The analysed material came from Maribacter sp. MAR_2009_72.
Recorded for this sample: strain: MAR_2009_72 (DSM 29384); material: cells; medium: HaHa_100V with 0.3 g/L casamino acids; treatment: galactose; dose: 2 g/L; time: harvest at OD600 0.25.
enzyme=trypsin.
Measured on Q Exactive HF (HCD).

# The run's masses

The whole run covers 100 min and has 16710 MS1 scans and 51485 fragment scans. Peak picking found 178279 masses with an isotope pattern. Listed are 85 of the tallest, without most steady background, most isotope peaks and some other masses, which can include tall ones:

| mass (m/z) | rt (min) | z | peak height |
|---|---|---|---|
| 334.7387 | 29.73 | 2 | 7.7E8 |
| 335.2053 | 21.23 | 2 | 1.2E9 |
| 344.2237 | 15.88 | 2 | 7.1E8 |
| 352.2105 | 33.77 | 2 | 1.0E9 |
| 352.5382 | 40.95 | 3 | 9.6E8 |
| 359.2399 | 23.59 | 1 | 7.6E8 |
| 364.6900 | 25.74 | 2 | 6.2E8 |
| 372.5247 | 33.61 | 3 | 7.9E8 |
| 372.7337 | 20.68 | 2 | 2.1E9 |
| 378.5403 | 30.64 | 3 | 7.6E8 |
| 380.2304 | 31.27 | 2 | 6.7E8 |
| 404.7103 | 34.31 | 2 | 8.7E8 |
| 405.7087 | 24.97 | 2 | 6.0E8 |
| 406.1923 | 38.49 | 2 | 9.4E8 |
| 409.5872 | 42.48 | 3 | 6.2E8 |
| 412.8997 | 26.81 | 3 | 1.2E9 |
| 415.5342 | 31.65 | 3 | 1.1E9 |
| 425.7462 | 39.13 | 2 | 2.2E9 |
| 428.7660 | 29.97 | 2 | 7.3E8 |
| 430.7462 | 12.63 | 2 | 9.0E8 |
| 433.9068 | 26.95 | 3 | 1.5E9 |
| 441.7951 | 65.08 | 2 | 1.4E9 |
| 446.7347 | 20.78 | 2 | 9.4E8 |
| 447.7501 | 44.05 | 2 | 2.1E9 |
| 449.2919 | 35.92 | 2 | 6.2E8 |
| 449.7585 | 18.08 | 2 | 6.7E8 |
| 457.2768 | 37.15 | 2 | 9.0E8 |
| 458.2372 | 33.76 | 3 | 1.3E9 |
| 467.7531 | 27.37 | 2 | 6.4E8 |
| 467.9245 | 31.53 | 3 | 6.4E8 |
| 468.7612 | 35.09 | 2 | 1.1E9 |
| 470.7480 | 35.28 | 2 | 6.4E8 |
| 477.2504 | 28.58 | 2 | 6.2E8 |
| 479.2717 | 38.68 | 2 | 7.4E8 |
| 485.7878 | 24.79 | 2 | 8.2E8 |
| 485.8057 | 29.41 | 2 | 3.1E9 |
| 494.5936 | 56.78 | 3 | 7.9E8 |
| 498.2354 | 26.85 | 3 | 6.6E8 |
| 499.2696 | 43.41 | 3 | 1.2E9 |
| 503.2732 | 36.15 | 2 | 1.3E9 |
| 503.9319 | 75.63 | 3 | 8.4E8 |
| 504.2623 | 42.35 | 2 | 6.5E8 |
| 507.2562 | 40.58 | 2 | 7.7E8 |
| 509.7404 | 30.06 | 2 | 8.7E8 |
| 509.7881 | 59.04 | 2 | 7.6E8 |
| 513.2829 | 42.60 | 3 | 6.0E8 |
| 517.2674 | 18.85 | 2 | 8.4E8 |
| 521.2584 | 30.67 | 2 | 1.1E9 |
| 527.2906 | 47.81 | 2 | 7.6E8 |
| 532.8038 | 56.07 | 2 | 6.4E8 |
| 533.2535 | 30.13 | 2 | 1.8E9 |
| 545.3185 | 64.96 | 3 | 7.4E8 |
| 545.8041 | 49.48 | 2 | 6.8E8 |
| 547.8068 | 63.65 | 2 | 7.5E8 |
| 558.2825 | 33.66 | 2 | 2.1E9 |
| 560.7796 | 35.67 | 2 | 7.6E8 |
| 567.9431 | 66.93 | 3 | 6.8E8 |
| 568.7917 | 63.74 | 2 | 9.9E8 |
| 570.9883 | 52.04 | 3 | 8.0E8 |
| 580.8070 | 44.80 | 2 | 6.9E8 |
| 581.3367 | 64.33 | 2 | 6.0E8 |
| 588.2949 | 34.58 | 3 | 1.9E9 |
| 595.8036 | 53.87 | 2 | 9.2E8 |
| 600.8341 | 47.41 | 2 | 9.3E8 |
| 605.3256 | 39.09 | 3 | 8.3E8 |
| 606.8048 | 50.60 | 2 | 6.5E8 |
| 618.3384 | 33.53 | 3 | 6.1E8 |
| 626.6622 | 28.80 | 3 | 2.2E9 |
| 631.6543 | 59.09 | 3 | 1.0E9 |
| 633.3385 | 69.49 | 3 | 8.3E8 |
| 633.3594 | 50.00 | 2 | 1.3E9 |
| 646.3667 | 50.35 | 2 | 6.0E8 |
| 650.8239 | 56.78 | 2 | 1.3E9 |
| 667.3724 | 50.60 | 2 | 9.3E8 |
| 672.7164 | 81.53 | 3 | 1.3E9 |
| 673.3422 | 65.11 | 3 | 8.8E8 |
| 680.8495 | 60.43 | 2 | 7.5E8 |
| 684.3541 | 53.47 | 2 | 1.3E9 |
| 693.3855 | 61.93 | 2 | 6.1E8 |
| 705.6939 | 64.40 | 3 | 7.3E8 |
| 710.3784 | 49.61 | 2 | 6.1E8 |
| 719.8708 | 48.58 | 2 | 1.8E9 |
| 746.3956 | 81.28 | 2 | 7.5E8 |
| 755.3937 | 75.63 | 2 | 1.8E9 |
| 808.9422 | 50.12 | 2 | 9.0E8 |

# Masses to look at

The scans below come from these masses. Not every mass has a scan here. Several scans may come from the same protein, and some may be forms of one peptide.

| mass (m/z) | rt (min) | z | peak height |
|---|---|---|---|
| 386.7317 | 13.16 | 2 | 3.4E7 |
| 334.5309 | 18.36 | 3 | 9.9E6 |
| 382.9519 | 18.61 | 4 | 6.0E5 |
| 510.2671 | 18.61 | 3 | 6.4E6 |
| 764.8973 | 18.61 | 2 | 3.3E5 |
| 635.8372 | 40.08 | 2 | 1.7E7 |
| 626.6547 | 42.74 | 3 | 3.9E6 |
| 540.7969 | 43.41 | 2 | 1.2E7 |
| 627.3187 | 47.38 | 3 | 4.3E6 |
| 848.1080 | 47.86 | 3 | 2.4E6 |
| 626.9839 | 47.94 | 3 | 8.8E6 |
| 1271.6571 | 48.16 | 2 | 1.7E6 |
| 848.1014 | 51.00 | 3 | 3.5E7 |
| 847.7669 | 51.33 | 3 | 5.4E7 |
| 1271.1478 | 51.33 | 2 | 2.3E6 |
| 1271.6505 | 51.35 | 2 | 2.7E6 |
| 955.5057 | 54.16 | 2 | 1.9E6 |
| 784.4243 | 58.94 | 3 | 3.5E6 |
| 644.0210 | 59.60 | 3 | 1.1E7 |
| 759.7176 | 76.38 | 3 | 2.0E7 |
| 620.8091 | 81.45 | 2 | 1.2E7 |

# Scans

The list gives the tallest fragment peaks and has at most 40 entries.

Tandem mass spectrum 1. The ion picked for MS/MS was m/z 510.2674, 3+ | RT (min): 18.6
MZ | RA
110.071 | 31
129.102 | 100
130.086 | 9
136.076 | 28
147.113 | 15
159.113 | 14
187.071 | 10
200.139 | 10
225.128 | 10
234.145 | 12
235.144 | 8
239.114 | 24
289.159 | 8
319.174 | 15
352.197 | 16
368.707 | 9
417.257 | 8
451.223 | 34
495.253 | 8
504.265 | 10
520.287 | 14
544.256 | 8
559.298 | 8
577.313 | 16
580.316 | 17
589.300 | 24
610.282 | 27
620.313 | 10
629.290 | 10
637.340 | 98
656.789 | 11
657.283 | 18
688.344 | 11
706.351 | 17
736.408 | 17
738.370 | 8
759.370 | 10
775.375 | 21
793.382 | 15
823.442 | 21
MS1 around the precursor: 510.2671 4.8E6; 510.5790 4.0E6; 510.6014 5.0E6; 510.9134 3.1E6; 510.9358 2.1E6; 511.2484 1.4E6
Peak annotations: 147.113 [y1], 417.257 [y3], 580.316 [y4], 637.340 [y5], 319.174 [y5++], 736.408 [y6], 368.707 [y6++], 823.442 [y7], 589.300 [y11++], 239.114 [b2], 352.197 [b3], 225.128 [b4++], 520.287 [b5], 577.313 [b6], 289.159 [b6++], 706.351 [b7], 793.382 [b8], 129.102 [y1-H2O], 130.086 [y1-NH3], 620.313 [y5-NH3], 559.298 [b6-H2O], 688.344 [b7-H2O], 775.375 [b8-H2O], 504.265 [p-H2O+++], 187.071 [int. GE], 110.071 [immonium H], 136.076 [immonium Y]
Ranked matches:
  HTIPAGESVGYNRK, 0.99

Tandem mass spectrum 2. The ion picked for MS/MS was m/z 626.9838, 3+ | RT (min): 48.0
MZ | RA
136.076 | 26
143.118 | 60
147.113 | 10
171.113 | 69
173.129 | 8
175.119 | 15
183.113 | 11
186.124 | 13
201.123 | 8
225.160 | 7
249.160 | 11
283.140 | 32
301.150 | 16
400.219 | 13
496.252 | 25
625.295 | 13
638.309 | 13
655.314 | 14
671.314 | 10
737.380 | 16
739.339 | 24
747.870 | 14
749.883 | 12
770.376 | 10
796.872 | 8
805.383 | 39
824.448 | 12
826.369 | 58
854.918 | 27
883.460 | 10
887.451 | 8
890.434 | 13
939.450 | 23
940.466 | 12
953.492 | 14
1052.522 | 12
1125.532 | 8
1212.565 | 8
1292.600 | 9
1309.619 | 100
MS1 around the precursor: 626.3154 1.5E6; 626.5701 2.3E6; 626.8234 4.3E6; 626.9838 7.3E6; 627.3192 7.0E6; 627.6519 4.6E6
Peak annotations: 175.119 [y1], 496.252 [y4], 625.295 [y5], 739.339 [y6], 826.369 [y7], 939.450 [y8], 1125.532 [y9], 1212.565 [y10], 1309.619 [y11], 655.314 [y11++], 747.870 [y13++], 805.383 [y14++], 854.918 [y15++], 890.434 [y16++], 171.113 [b2], 1292.600 [y11-NH3], 796.872 [y14-NH3++], 737.380 [b8-NH3], 770.376 [b15-H2O++], 143.118 [a2], 173.129 [int. LS-CO], 183.113 [int. LS-H2O], 186.124 [int. GK], 201.123 [int. LS], 301.150 [int. N[Deamidated]GK], 400.219 [int. VN[Deamidated]GK]
Ranked matches:
  VAVN[Deamidated]GKPSWLSNESSFR, 0.99

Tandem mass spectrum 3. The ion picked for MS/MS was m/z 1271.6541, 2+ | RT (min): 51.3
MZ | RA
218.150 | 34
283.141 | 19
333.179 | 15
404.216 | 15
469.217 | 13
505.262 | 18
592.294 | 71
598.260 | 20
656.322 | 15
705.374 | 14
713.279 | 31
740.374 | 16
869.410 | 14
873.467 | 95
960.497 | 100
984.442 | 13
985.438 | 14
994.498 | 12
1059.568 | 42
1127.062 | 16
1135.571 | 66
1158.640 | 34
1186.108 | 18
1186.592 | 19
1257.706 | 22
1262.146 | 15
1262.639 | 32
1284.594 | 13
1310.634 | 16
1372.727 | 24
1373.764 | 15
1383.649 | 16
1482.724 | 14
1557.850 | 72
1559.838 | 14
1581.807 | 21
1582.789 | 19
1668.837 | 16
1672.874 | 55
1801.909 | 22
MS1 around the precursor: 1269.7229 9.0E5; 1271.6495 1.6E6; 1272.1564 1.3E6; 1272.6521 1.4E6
Peak annotations: 218.150 [y2], 333.179 [y3], 404.216 [y4], 505.262 [y5], 592.294 [y6], 705.374 [y7], 873.467 [y9], 960.497 [y10], 1059.568 [y11], 1158.640 [y12], 1257.706 [y13], 1372.727 [y14], 1557.850 [y16], 1672.874 [y17], 1801.909 [y18], 994.498 [y19++], 1135.571 [y22++], 1186.108 [y23++], 740.374 [b7], 869.410 [b8], 984.442 [b9], 1284.594 [b12], 1383.649 [b13], 1482.724 [b14], 1581.807 [b15], 1668.837 [b16], 1127.062 [y22-NH3++], 1262.146 [p-H2O++], 1262.639 [p-NH3++], 283.141 [int. PAN], 469.217 [int. PANW], 598.260 [int. PANWE], 985.438 [b9 isotope]
Ranked matches:
  VATPANWEN[Deamidated]GKDVVVSPAISTADAK with an M+1 precursor, 0.90

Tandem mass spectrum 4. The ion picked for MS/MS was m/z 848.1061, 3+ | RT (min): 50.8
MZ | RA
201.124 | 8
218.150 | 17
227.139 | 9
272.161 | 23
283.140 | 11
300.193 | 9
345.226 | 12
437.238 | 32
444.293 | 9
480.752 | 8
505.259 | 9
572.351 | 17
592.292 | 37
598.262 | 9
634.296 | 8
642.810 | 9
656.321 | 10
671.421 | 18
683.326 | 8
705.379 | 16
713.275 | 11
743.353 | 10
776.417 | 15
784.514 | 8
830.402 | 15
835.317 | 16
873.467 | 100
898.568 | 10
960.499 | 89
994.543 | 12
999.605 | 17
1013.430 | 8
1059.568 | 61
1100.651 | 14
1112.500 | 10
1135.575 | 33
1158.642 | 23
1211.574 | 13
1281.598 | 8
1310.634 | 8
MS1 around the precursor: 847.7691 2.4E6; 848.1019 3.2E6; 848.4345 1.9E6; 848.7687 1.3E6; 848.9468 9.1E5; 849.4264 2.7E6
Peak annotations: 218.150 [y2], 505.259 [y5], 592.292 [y6], 705.379 [y7], 776.417 [y8], 873.467 [y9], 437.238 [y9++], 960.499 [y10], 480.752 [y10++], 1059.568 [y11], 1158.642 [y12], 1135.575 [y22++], 272.161 [b3], 201.124 [y2-NH3], 683.326 [b13-H2O++], 283.140 [int. PAN], 598.262 [int. PANWE]
Ranked matches:
  VATPANWEN[Deamidated]GKDVVVSPAISTADAK with an M+1 precursor, 0.50
  VATPANWENGKDVVVSPAISTADAK with an M+2 precursor, 0.30
  VATPAN[Deamidated]WENGKDVVVSPAISTADAK with an M+1 precursor, 0.10
Deamidation and a 13C precursor both add about 1 Da.

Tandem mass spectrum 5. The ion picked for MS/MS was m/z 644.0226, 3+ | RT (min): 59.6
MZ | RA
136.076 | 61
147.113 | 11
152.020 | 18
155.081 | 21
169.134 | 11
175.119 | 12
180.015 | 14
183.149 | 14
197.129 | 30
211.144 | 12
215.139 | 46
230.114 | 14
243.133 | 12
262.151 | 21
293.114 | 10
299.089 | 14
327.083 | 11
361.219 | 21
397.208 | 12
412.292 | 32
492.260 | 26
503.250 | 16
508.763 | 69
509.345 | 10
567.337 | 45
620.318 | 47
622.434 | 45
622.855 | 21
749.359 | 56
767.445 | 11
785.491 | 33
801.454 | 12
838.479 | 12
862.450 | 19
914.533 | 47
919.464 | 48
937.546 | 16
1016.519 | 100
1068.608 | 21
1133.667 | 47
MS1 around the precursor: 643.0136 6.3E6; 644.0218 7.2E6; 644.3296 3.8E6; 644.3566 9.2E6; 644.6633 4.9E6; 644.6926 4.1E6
Peak annotations: 175.119 [y1], 749.359 [y6], 862.450 [y7], 919.464 [y8], 1016.519 [y9], 508.763 [y9++], 412.292 [b4], 509.345 [b5], 622.434 [b6], 785.491 [b7], 914.533 [b8], 1068.608 [b10], 155.081 [int. PG], 183.149 [int. IP-CO], 211.144 [int. IP], 293.114 [int. YE], 397.208 [int. EPGL], 503.250 [int. PIYE], 136.076 [immonium Y]
Ranked matches:
  KGIIPIYEPGLE[Methyl]AM[Oxidation]VNR, 0.75
  KGIIPIYEPGLEAM[Oxidation]VNR[Methyl], 0.10
Positional isomers that this scan does not fully resolve.

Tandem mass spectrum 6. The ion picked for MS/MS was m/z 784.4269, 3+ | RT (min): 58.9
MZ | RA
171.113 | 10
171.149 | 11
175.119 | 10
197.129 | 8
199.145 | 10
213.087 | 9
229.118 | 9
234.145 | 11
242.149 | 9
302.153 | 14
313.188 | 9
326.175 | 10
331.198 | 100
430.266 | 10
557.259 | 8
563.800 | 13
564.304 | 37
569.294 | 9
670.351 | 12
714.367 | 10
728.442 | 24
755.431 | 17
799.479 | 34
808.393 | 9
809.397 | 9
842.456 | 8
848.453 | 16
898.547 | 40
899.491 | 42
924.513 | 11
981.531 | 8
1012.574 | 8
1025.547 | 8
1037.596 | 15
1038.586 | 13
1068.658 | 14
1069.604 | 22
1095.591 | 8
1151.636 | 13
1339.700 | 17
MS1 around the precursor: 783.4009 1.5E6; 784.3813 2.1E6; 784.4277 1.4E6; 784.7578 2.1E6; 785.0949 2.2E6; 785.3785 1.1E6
Peak annotations: 234.145 [y2], 331.198 [y3], 430.266 [y4], 755.431 [y7], 842.456 [y8], 899.491 [y9], 1012.574 [y10], 1069.604 [y11], 1025.547 [y20++], 171.113 [b2], 302.153 [b3], 714.367 [b7], 924.513 [b9], 1037.596 [b10], 1151.636 [b11], 1339.700 [b13], 670.351 [b13++], 313.188 [y3-H2O], 981.531 [y19-NH3++], 197.129 [int. VP], 213.087 [int. PD], 229.118 [int. DL]
Ranked matches:
  GLMAQGRPIINMGIGSPDLVPSK, 0.99

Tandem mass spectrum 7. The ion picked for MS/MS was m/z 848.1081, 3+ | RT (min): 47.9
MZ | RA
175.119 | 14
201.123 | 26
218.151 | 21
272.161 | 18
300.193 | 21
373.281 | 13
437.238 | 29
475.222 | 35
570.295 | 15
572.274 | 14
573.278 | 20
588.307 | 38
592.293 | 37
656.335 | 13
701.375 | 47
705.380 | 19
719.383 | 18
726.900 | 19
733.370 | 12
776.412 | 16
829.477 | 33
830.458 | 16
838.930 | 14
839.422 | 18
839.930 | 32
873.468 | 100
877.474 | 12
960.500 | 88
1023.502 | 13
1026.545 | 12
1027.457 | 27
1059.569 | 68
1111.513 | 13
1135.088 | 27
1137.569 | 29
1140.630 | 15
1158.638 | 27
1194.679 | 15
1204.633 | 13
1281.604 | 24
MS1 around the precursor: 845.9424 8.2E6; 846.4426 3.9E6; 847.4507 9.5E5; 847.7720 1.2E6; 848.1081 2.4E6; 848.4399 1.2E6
Peak annotations: 218.151 [y2], 592.293 [y6], 705.380 [y7], 776.412 [y8], 873.468 [y9], 437.238 [y9++], 960.500 [y10], 1059.569 [y11], 1158.638 [y12], 1135.088 [y22++], 272.161 [b3], 201.123 [y2-NH3], 1140.630 [y12-H2O]
Ranked matches:
  VATPANWENGKDVVVSPAISTADAK with an M+2 precursor, 0.85

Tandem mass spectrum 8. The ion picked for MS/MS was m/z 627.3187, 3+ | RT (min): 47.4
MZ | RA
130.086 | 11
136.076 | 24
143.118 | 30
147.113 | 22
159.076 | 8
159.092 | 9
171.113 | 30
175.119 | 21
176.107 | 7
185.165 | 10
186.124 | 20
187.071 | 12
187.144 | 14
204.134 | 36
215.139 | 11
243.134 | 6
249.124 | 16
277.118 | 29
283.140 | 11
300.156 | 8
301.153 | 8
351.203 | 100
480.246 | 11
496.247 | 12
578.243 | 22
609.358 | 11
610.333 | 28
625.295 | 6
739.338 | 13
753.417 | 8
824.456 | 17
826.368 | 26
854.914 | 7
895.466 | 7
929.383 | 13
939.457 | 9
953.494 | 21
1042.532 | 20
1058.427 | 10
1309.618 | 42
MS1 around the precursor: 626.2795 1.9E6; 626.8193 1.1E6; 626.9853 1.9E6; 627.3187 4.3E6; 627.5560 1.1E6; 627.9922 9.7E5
Peak annotations: 175.119 [y1], 496.247 [y4], 625.295 [y5], 739.338 [y6], 826.368 [y7], 939.457 [y8], 1309.618 [y11], 854.914 [y15++], 171.113 [b2], 143.118 [a2], 301.153 [int. N[Deamidated]GK], 159.092 [immonium W]
Ranked matches:
  VAVN[Deamidated]GKPSWLSNESSFR with an M+1 precursor, 0.85

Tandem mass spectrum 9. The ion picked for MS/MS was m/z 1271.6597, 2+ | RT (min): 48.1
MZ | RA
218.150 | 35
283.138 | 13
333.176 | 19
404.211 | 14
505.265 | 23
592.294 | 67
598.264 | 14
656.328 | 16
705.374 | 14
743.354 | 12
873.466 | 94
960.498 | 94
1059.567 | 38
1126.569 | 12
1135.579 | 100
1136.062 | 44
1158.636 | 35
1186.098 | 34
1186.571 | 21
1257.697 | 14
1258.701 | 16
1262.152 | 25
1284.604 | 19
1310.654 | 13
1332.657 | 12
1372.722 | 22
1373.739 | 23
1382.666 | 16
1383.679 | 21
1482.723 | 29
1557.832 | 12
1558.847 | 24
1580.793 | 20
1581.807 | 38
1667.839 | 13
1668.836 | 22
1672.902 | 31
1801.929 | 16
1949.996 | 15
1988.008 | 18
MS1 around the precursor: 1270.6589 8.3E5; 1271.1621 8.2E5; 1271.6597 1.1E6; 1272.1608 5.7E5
Peak annotations: 218.150 [y2], 333.176 [y3], 404.211 [y4], 505.265 [y5], 592.294 [y6], 705.374 [y7], 873.466 [y9], 960.498 [y10], 1059.567 [y11], 1158.636 [y12], 1257.697 [y13], 1372.722 [y14], 1557.832 [y16], 1672.902 [y17], 1801.929 [y18], 1988.008 [y19], 1135.579 [y22++], 1186.098 [y23++], 1284.604 [b12], 1383.679 [b13], 1482.723 [b14], 1581.807 [b15], 1668.836 [b16], 1949.996 [b19], 1126.569 [y22-H2O++], 1262.152 [p-H2O++], 283.138 [int. PAN], 598.264 [int. PANWE], 1258.701 [y13 isotope], 1558.847 [y16 isotope]
Ranked matches:
  VATPANWEN[Deamidated]GKDVVVSPAISTADAK with an M+1 precursor, 0.85

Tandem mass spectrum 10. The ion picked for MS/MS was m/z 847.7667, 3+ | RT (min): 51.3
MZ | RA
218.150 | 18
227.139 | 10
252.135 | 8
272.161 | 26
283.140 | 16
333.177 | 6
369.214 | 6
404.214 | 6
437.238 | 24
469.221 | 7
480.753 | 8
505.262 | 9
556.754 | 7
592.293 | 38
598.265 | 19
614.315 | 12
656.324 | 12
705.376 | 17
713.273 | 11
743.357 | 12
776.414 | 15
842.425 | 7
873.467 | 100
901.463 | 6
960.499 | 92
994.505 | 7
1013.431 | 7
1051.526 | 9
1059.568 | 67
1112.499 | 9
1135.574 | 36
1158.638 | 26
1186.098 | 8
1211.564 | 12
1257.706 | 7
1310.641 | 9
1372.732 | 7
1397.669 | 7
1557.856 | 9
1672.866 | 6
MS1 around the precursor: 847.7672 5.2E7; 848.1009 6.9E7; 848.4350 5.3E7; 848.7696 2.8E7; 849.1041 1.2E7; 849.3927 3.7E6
Peak annotations: 218.150 [y2], 333.177 [y3], 404.214 [y4], 505.262 [y5], 592.293 [y6], 705.376 [y7], 776.414 [y8], 873.467 [y9], 437.238 [y9++], 960.499 [y10], 480.753 [y10++], 1059.568 [y11], 1158.638 [y12], 1257.706 [y13], 1372.732 [y14], 1557.856 [y16], 1672.866 [y17], 901.463 [y18++], 994.505 [y19++], 1051.526 [y20++], 1135.574 [y22++], 1186.098 [y23++], 272.161 [b3], 369.214 [b4], 283.140 [int. PAN], 469.221 [int. PANW], 598.265 [int. PANWE]
Ranked matches:
  VATPANWEN[Deamidated]GKDVVVSPAISTADAK, 0.98

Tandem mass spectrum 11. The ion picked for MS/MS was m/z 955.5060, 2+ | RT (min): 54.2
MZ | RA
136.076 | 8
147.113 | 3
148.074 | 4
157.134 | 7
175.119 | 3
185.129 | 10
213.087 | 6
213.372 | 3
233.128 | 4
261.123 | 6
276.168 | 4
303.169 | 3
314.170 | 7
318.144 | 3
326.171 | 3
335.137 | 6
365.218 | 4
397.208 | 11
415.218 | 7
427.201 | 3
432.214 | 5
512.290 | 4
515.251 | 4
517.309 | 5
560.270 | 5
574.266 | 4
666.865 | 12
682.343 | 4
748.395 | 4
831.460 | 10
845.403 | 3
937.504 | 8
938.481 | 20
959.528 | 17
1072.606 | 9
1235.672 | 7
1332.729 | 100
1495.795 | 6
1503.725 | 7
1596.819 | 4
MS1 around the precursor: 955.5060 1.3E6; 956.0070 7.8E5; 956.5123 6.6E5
Peak annotations: 175.119 [y1], 276.168 [y2], 517.309 [y4], 831.460 [y7], 959.528 [y8], 1072.606 [y9], 1235.672 [y10], 1332.729 [y11], 666.865 [y11++], 1495.795 [y12], 748.395 [y12++], 1596.819 [y13], 185.129 [b2], 314.170 [b3], 415.218 [b4], 397.208 [b4-H2O], 560.270 [b5-H2O], 157.134 [a2], 233.128 [int. YP-CO], 261.123 [int. YP], 136.076 [immonium Y]
Ranked matches:
  ALETYPYIQSQVQITR, 0.99

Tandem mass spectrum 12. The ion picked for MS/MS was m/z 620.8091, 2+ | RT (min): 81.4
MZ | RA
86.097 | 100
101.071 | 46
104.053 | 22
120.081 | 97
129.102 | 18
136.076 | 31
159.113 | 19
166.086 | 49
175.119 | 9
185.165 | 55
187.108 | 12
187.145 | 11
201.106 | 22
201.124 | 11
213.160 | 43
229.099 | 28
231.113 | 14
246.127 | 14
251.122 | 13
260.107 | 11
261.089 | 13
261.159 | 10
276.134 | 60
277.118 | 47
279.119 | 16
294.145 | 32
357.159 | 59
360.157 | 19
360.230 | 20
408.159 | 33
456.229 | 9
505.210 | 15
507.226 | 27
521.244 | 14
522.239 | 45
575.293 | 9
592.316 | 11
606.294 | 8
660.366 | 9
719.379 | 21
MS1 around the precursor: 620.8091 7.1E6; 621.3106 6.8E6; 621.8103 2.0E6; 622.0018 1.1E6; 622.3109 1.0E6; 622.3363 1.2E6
Peak annotations: 166.086 [y1], 294.145 [y2], 522.239 [y4], 213.160 [b2], 360.230 [b3], 719.379 [b6], 276.134 [y2-H2O], 277.118 [y2-NH3], 408.159 [y3-NH3], 505.210 [y4-NH3], 185.165 [a2], 201.106 [int. PM-CO], 229.099 [int. PM], 260.107 [int. MQ], 261.089 [int. ME], 261.159 [int. LF], 357.159 [int. PMQ], 360.157 [int. MEV], 456.229 [int. VPMQ], 507.226 [int. FMEV], 521.244 [int. LFME], 86.097 [immonium L/I], 101.071 [immonium Q], 104.053 [immonium M], 120.081 [immonium F]
Ranked matches:
  VLFMEVPMQF, 0.99

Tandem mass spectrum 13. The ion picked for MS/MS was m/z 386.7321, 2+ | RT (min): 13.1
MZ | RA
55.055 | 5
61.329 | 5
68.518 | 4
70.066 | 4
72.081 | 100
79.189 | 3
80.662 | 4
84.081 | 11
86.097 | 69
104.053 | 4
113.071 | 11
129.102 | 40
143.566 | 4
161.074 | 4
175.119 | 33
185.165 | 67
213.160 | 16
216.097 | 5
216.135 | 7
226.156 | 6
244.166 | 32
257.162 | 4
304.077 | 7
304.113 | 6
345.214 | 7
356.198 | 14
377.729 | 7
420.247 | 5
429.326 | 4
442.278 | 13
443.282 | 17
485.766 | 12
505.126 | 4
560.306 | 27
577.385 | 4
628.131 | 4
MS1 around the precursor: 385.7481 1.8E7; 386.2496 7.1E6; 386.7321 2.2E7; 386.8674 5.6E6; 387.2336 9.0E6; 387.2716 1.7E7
Peak annotations: no ion series assigned
Ranked matches: unidentified

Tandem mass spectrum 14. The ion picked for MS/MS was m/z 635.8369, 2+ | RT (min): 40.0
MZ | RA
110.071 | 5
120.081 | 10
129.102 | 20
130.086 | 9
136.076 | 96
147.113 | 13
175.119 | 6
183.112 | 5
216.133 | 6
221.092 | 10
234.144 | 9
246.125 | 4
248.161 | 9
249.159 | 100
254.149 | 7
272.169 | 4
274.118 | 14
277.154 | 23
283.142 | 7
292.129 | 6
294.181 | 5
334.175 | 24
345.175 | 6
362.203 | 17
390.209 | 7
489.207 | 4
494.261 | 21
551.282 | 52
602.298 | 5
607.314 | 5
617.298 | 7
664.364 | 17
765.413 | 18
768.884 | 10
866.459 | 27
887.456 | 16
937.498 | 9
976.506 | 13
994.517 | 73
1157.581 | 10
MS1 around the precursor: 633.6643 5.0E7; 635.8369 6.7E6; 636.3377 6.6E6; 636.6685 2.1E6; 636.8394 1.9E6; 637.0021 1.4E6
Peak annotations: 147.113 [y1], 234.144 [y2], 494.261 [y4], 551.282 [y5], 664.364 [y6], 765.413 [y7], 866.459 [y8], 937.498 [y9], 994.517 [y10], 1157.581 [y11], 277.154 [b2], 334.175 [b3], 129.102 [y1-H2O], 130.086 [y1-NH3], 216.133 [y2-H2O], 976.506 [y10-H2O], 249.159 [a2], 221.092 [int. YG], 292.129 [int. YGA], 136.076 [immonium Y]
Ranked matches:
  LYGATTIGPYSK, 0.99
Protein: UDP-N-acetylglucosamine diphosphorylase/glucosamine-1-phosphate N-acetyltransferase (SAMN05192545_1050, A0ABY0U8K3, Maribacter dokdonensis)

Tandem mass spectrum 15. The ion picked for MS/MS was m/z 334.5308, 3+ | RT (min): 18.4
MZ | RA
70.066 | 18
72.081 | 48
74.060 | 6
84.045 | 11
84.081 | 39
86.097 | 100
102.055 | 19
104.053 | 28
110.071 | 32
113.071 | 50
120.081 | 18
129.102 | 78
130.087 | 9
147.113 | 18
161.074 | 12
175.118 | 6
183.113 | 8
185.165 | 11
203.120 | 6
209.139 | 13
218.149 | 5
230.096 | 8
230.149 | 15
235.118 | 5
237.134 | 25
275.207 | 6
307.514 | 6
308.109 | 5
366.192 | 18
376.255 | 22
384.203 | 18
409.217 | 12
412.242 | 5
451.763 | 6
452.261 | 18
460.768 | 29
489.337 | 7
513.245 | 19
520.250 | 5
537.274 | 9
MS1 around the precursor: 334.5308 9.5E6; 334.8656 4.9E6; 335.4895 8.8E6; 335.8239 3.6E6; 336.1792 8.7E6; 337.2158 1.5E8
Peak annotations: 147.113 [y1], 74.060 [y1++], 275.207 [y2], 376.255 [y3], 489.337 [y4], 237.134 [b2], 384.203 [b3], 513.245 [b4], 129.102 [y1-H2O], 130.087 [y1-NH3], 366.192 [b3-H2O], 209.139 [a2], 230.149 [int. TK], 72.081 [immonium V], 84.045 [immonium E-H2O], 84.081 [immonium K-NH3], 86.097 [immonium L/I], 102.055 [immonium E], 110.071 [immonium H], 120.081 [immonium F]
Ranked matches:
  HVFEITKK, 0.99
Protein: UDP-N-acetylglucosamine diphosphorylase/glucosamine-1-phosphate N-acetyltransferase (SAMN05192545_1050, A0ABY0U8K3, Maribacter dokdonensis)

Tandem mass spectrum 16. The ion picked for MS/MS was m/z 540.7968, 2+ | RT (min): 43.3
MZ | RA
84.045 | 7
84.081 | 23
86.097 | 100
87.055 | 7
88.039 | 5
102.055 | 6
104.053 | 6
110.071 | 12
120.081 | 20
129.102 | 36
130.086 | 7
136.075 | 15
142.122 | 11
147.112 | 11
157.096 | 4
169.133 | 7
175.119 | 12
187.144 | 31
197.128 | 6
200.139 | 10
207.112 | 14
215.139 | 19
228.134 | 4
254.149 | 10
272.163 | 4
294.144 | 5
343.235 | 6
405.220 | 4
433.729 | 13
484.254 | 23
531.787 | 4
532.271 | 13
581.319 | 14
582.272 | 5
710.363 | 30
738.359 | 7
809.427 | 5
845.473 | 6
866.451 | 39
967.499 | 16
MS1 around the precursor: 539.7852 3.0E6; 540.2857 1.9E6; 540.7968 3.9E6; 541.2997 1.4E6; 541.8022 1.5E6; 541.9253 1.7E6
Peak annotations: 175.119 [y1], 581.319 [y4], 710.363 [y5], 343.235 [a3], 531.787 [p-H2O++], 84.045 [immonium E-H2O], 84.081 [immonium K-NH3], 86.097 [immonium L/I], 102.055 [immonium E], 104.053 [immonium M], 120.081 [immonium F]
Ranked matches:
  KLEEFMKR, 0.60
Protein: Histidine kinase (CJ263_17300, A0A223V8X2, Maribacter cobaltidurans), if the peptide is right

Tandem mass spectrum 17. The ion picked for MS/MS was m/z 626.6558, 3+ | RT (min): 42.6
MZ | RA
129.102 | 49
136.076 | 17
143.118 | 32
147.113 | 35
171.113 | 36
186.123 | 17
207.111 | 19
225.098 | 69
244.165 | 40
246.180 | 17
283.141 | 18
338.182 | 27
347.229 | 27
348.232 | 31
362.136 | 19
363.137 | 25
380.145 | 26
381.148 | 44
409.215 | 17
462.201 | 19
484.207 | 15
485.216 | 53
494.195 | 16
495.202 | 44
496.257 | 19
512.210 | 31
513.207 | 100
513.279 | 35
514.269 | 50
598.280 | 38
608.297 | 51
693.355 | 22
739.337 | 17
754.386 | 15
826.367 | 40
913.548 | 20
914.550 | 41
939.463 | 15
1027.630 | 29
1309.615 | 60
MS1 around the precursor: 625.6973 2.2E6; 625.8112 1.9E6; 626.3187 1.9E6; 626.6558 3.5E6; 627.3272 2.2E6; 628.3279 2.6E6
Compared with scan 2, the neutral mass is about 0.98 Da lighter. The peaks in common include scan 2's b2, y6, y7 and y11.
Peak annotations: 409.215 [y3], 739.337 [y6], 826.367 [y7], 1309.615 [y11], 171.113 [b2], 143.118 [a2]
Ranked matches:
  VAVNGKPSWLSNESSFR, 0.90

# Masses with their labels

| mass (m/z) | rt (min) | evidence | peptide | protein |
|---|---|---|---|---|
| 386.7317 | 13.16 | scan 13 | unlabelled | - |
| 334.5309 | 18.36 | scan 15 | HVFEITKK | UDP-N-acetylglucosamine diphosphorylase/glucosamine-1-phosphate N-acetyltransferase (A0ABY0U8K3) |
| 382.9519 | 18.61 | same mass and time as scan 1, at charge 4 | HTIPAGESVGYNRK | - |
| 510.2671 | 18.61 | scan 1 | HTIPAGESVGYNRK | - |
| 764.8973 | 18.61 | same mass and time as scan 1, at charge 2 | HTIPAGESVGYNRK | - |
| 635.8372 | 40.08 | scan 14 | LYGATTIGPYSK | UDP-N-acetylglucosamine diphosphorylase/glucosamine-1-phosphate N-acetyltransferase (A0ABY0U8K3) |
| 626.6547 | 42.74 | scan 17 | VAVNGKPSWLSNESSFR | - |
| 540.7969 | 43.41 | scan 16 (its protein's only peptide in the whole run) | KLEEFMKR (uncertain) | Histidine kinase (A0A223V8X2), if the peptide is right (rests on one peptide) |
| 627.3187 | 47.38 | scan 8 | VAVN[Deamidated]GKPSWLSNESSFR with an M+1 precursor | - |
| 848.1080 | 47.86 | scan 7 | VATPANWENGKDVVVSPAISTADAK with an M+2 precursor | - |
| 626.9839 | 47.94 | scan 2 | VAVN[Deamidated]GKPSWLSNESSFR | - |
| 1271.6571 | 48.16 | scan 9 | VATPANWEN[Deamidated]GKDVVVSPAISTADAK with an M+1 precursor | - |
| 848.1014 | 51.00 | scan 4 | VATPANWEN[Deamidated]GKDVVVSPAISTADAK with an M+1 precursor (uncertain) | - |
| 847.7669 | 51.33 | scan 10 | VATPANWEN[Deamidated]GKDVVVSPAISTADAK | - |
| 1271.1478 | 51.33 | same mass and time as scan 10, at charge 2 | VATPANWEN[Deamidated]GKDVVVSPAISTADAK | - |
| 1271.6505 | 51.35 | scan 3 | VATPANWEN[Deamidated]GKDVVVSPAISTADAK with an M+1 precursor | - |
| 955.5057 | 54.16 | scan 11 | ALETYPYIQSQVQITR | - |
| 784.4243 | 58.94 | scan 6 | GLMAQGRPIINMGIGSPDLVPSK | - |
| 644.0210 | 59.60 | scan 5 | KGIIPIYEPGLE[Methyl]AM[Oxidation]VNR (site uncertain) | - |
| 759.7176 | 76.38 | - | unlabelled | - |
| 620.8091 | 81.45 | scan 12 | VLFMEVPMQF | - |

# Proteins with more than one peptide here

- Scans 14 and 15: 2 peptides of UDP-N-acetylglucosamine diphosphorylase/glucosamine-1-phosphate N-acetyltransferase (SAMN05192545_1050, A0ABY0U8K3, Maribacter dokdonensis). These scans cover residues 220-231 and 380-387 of its 391 residues.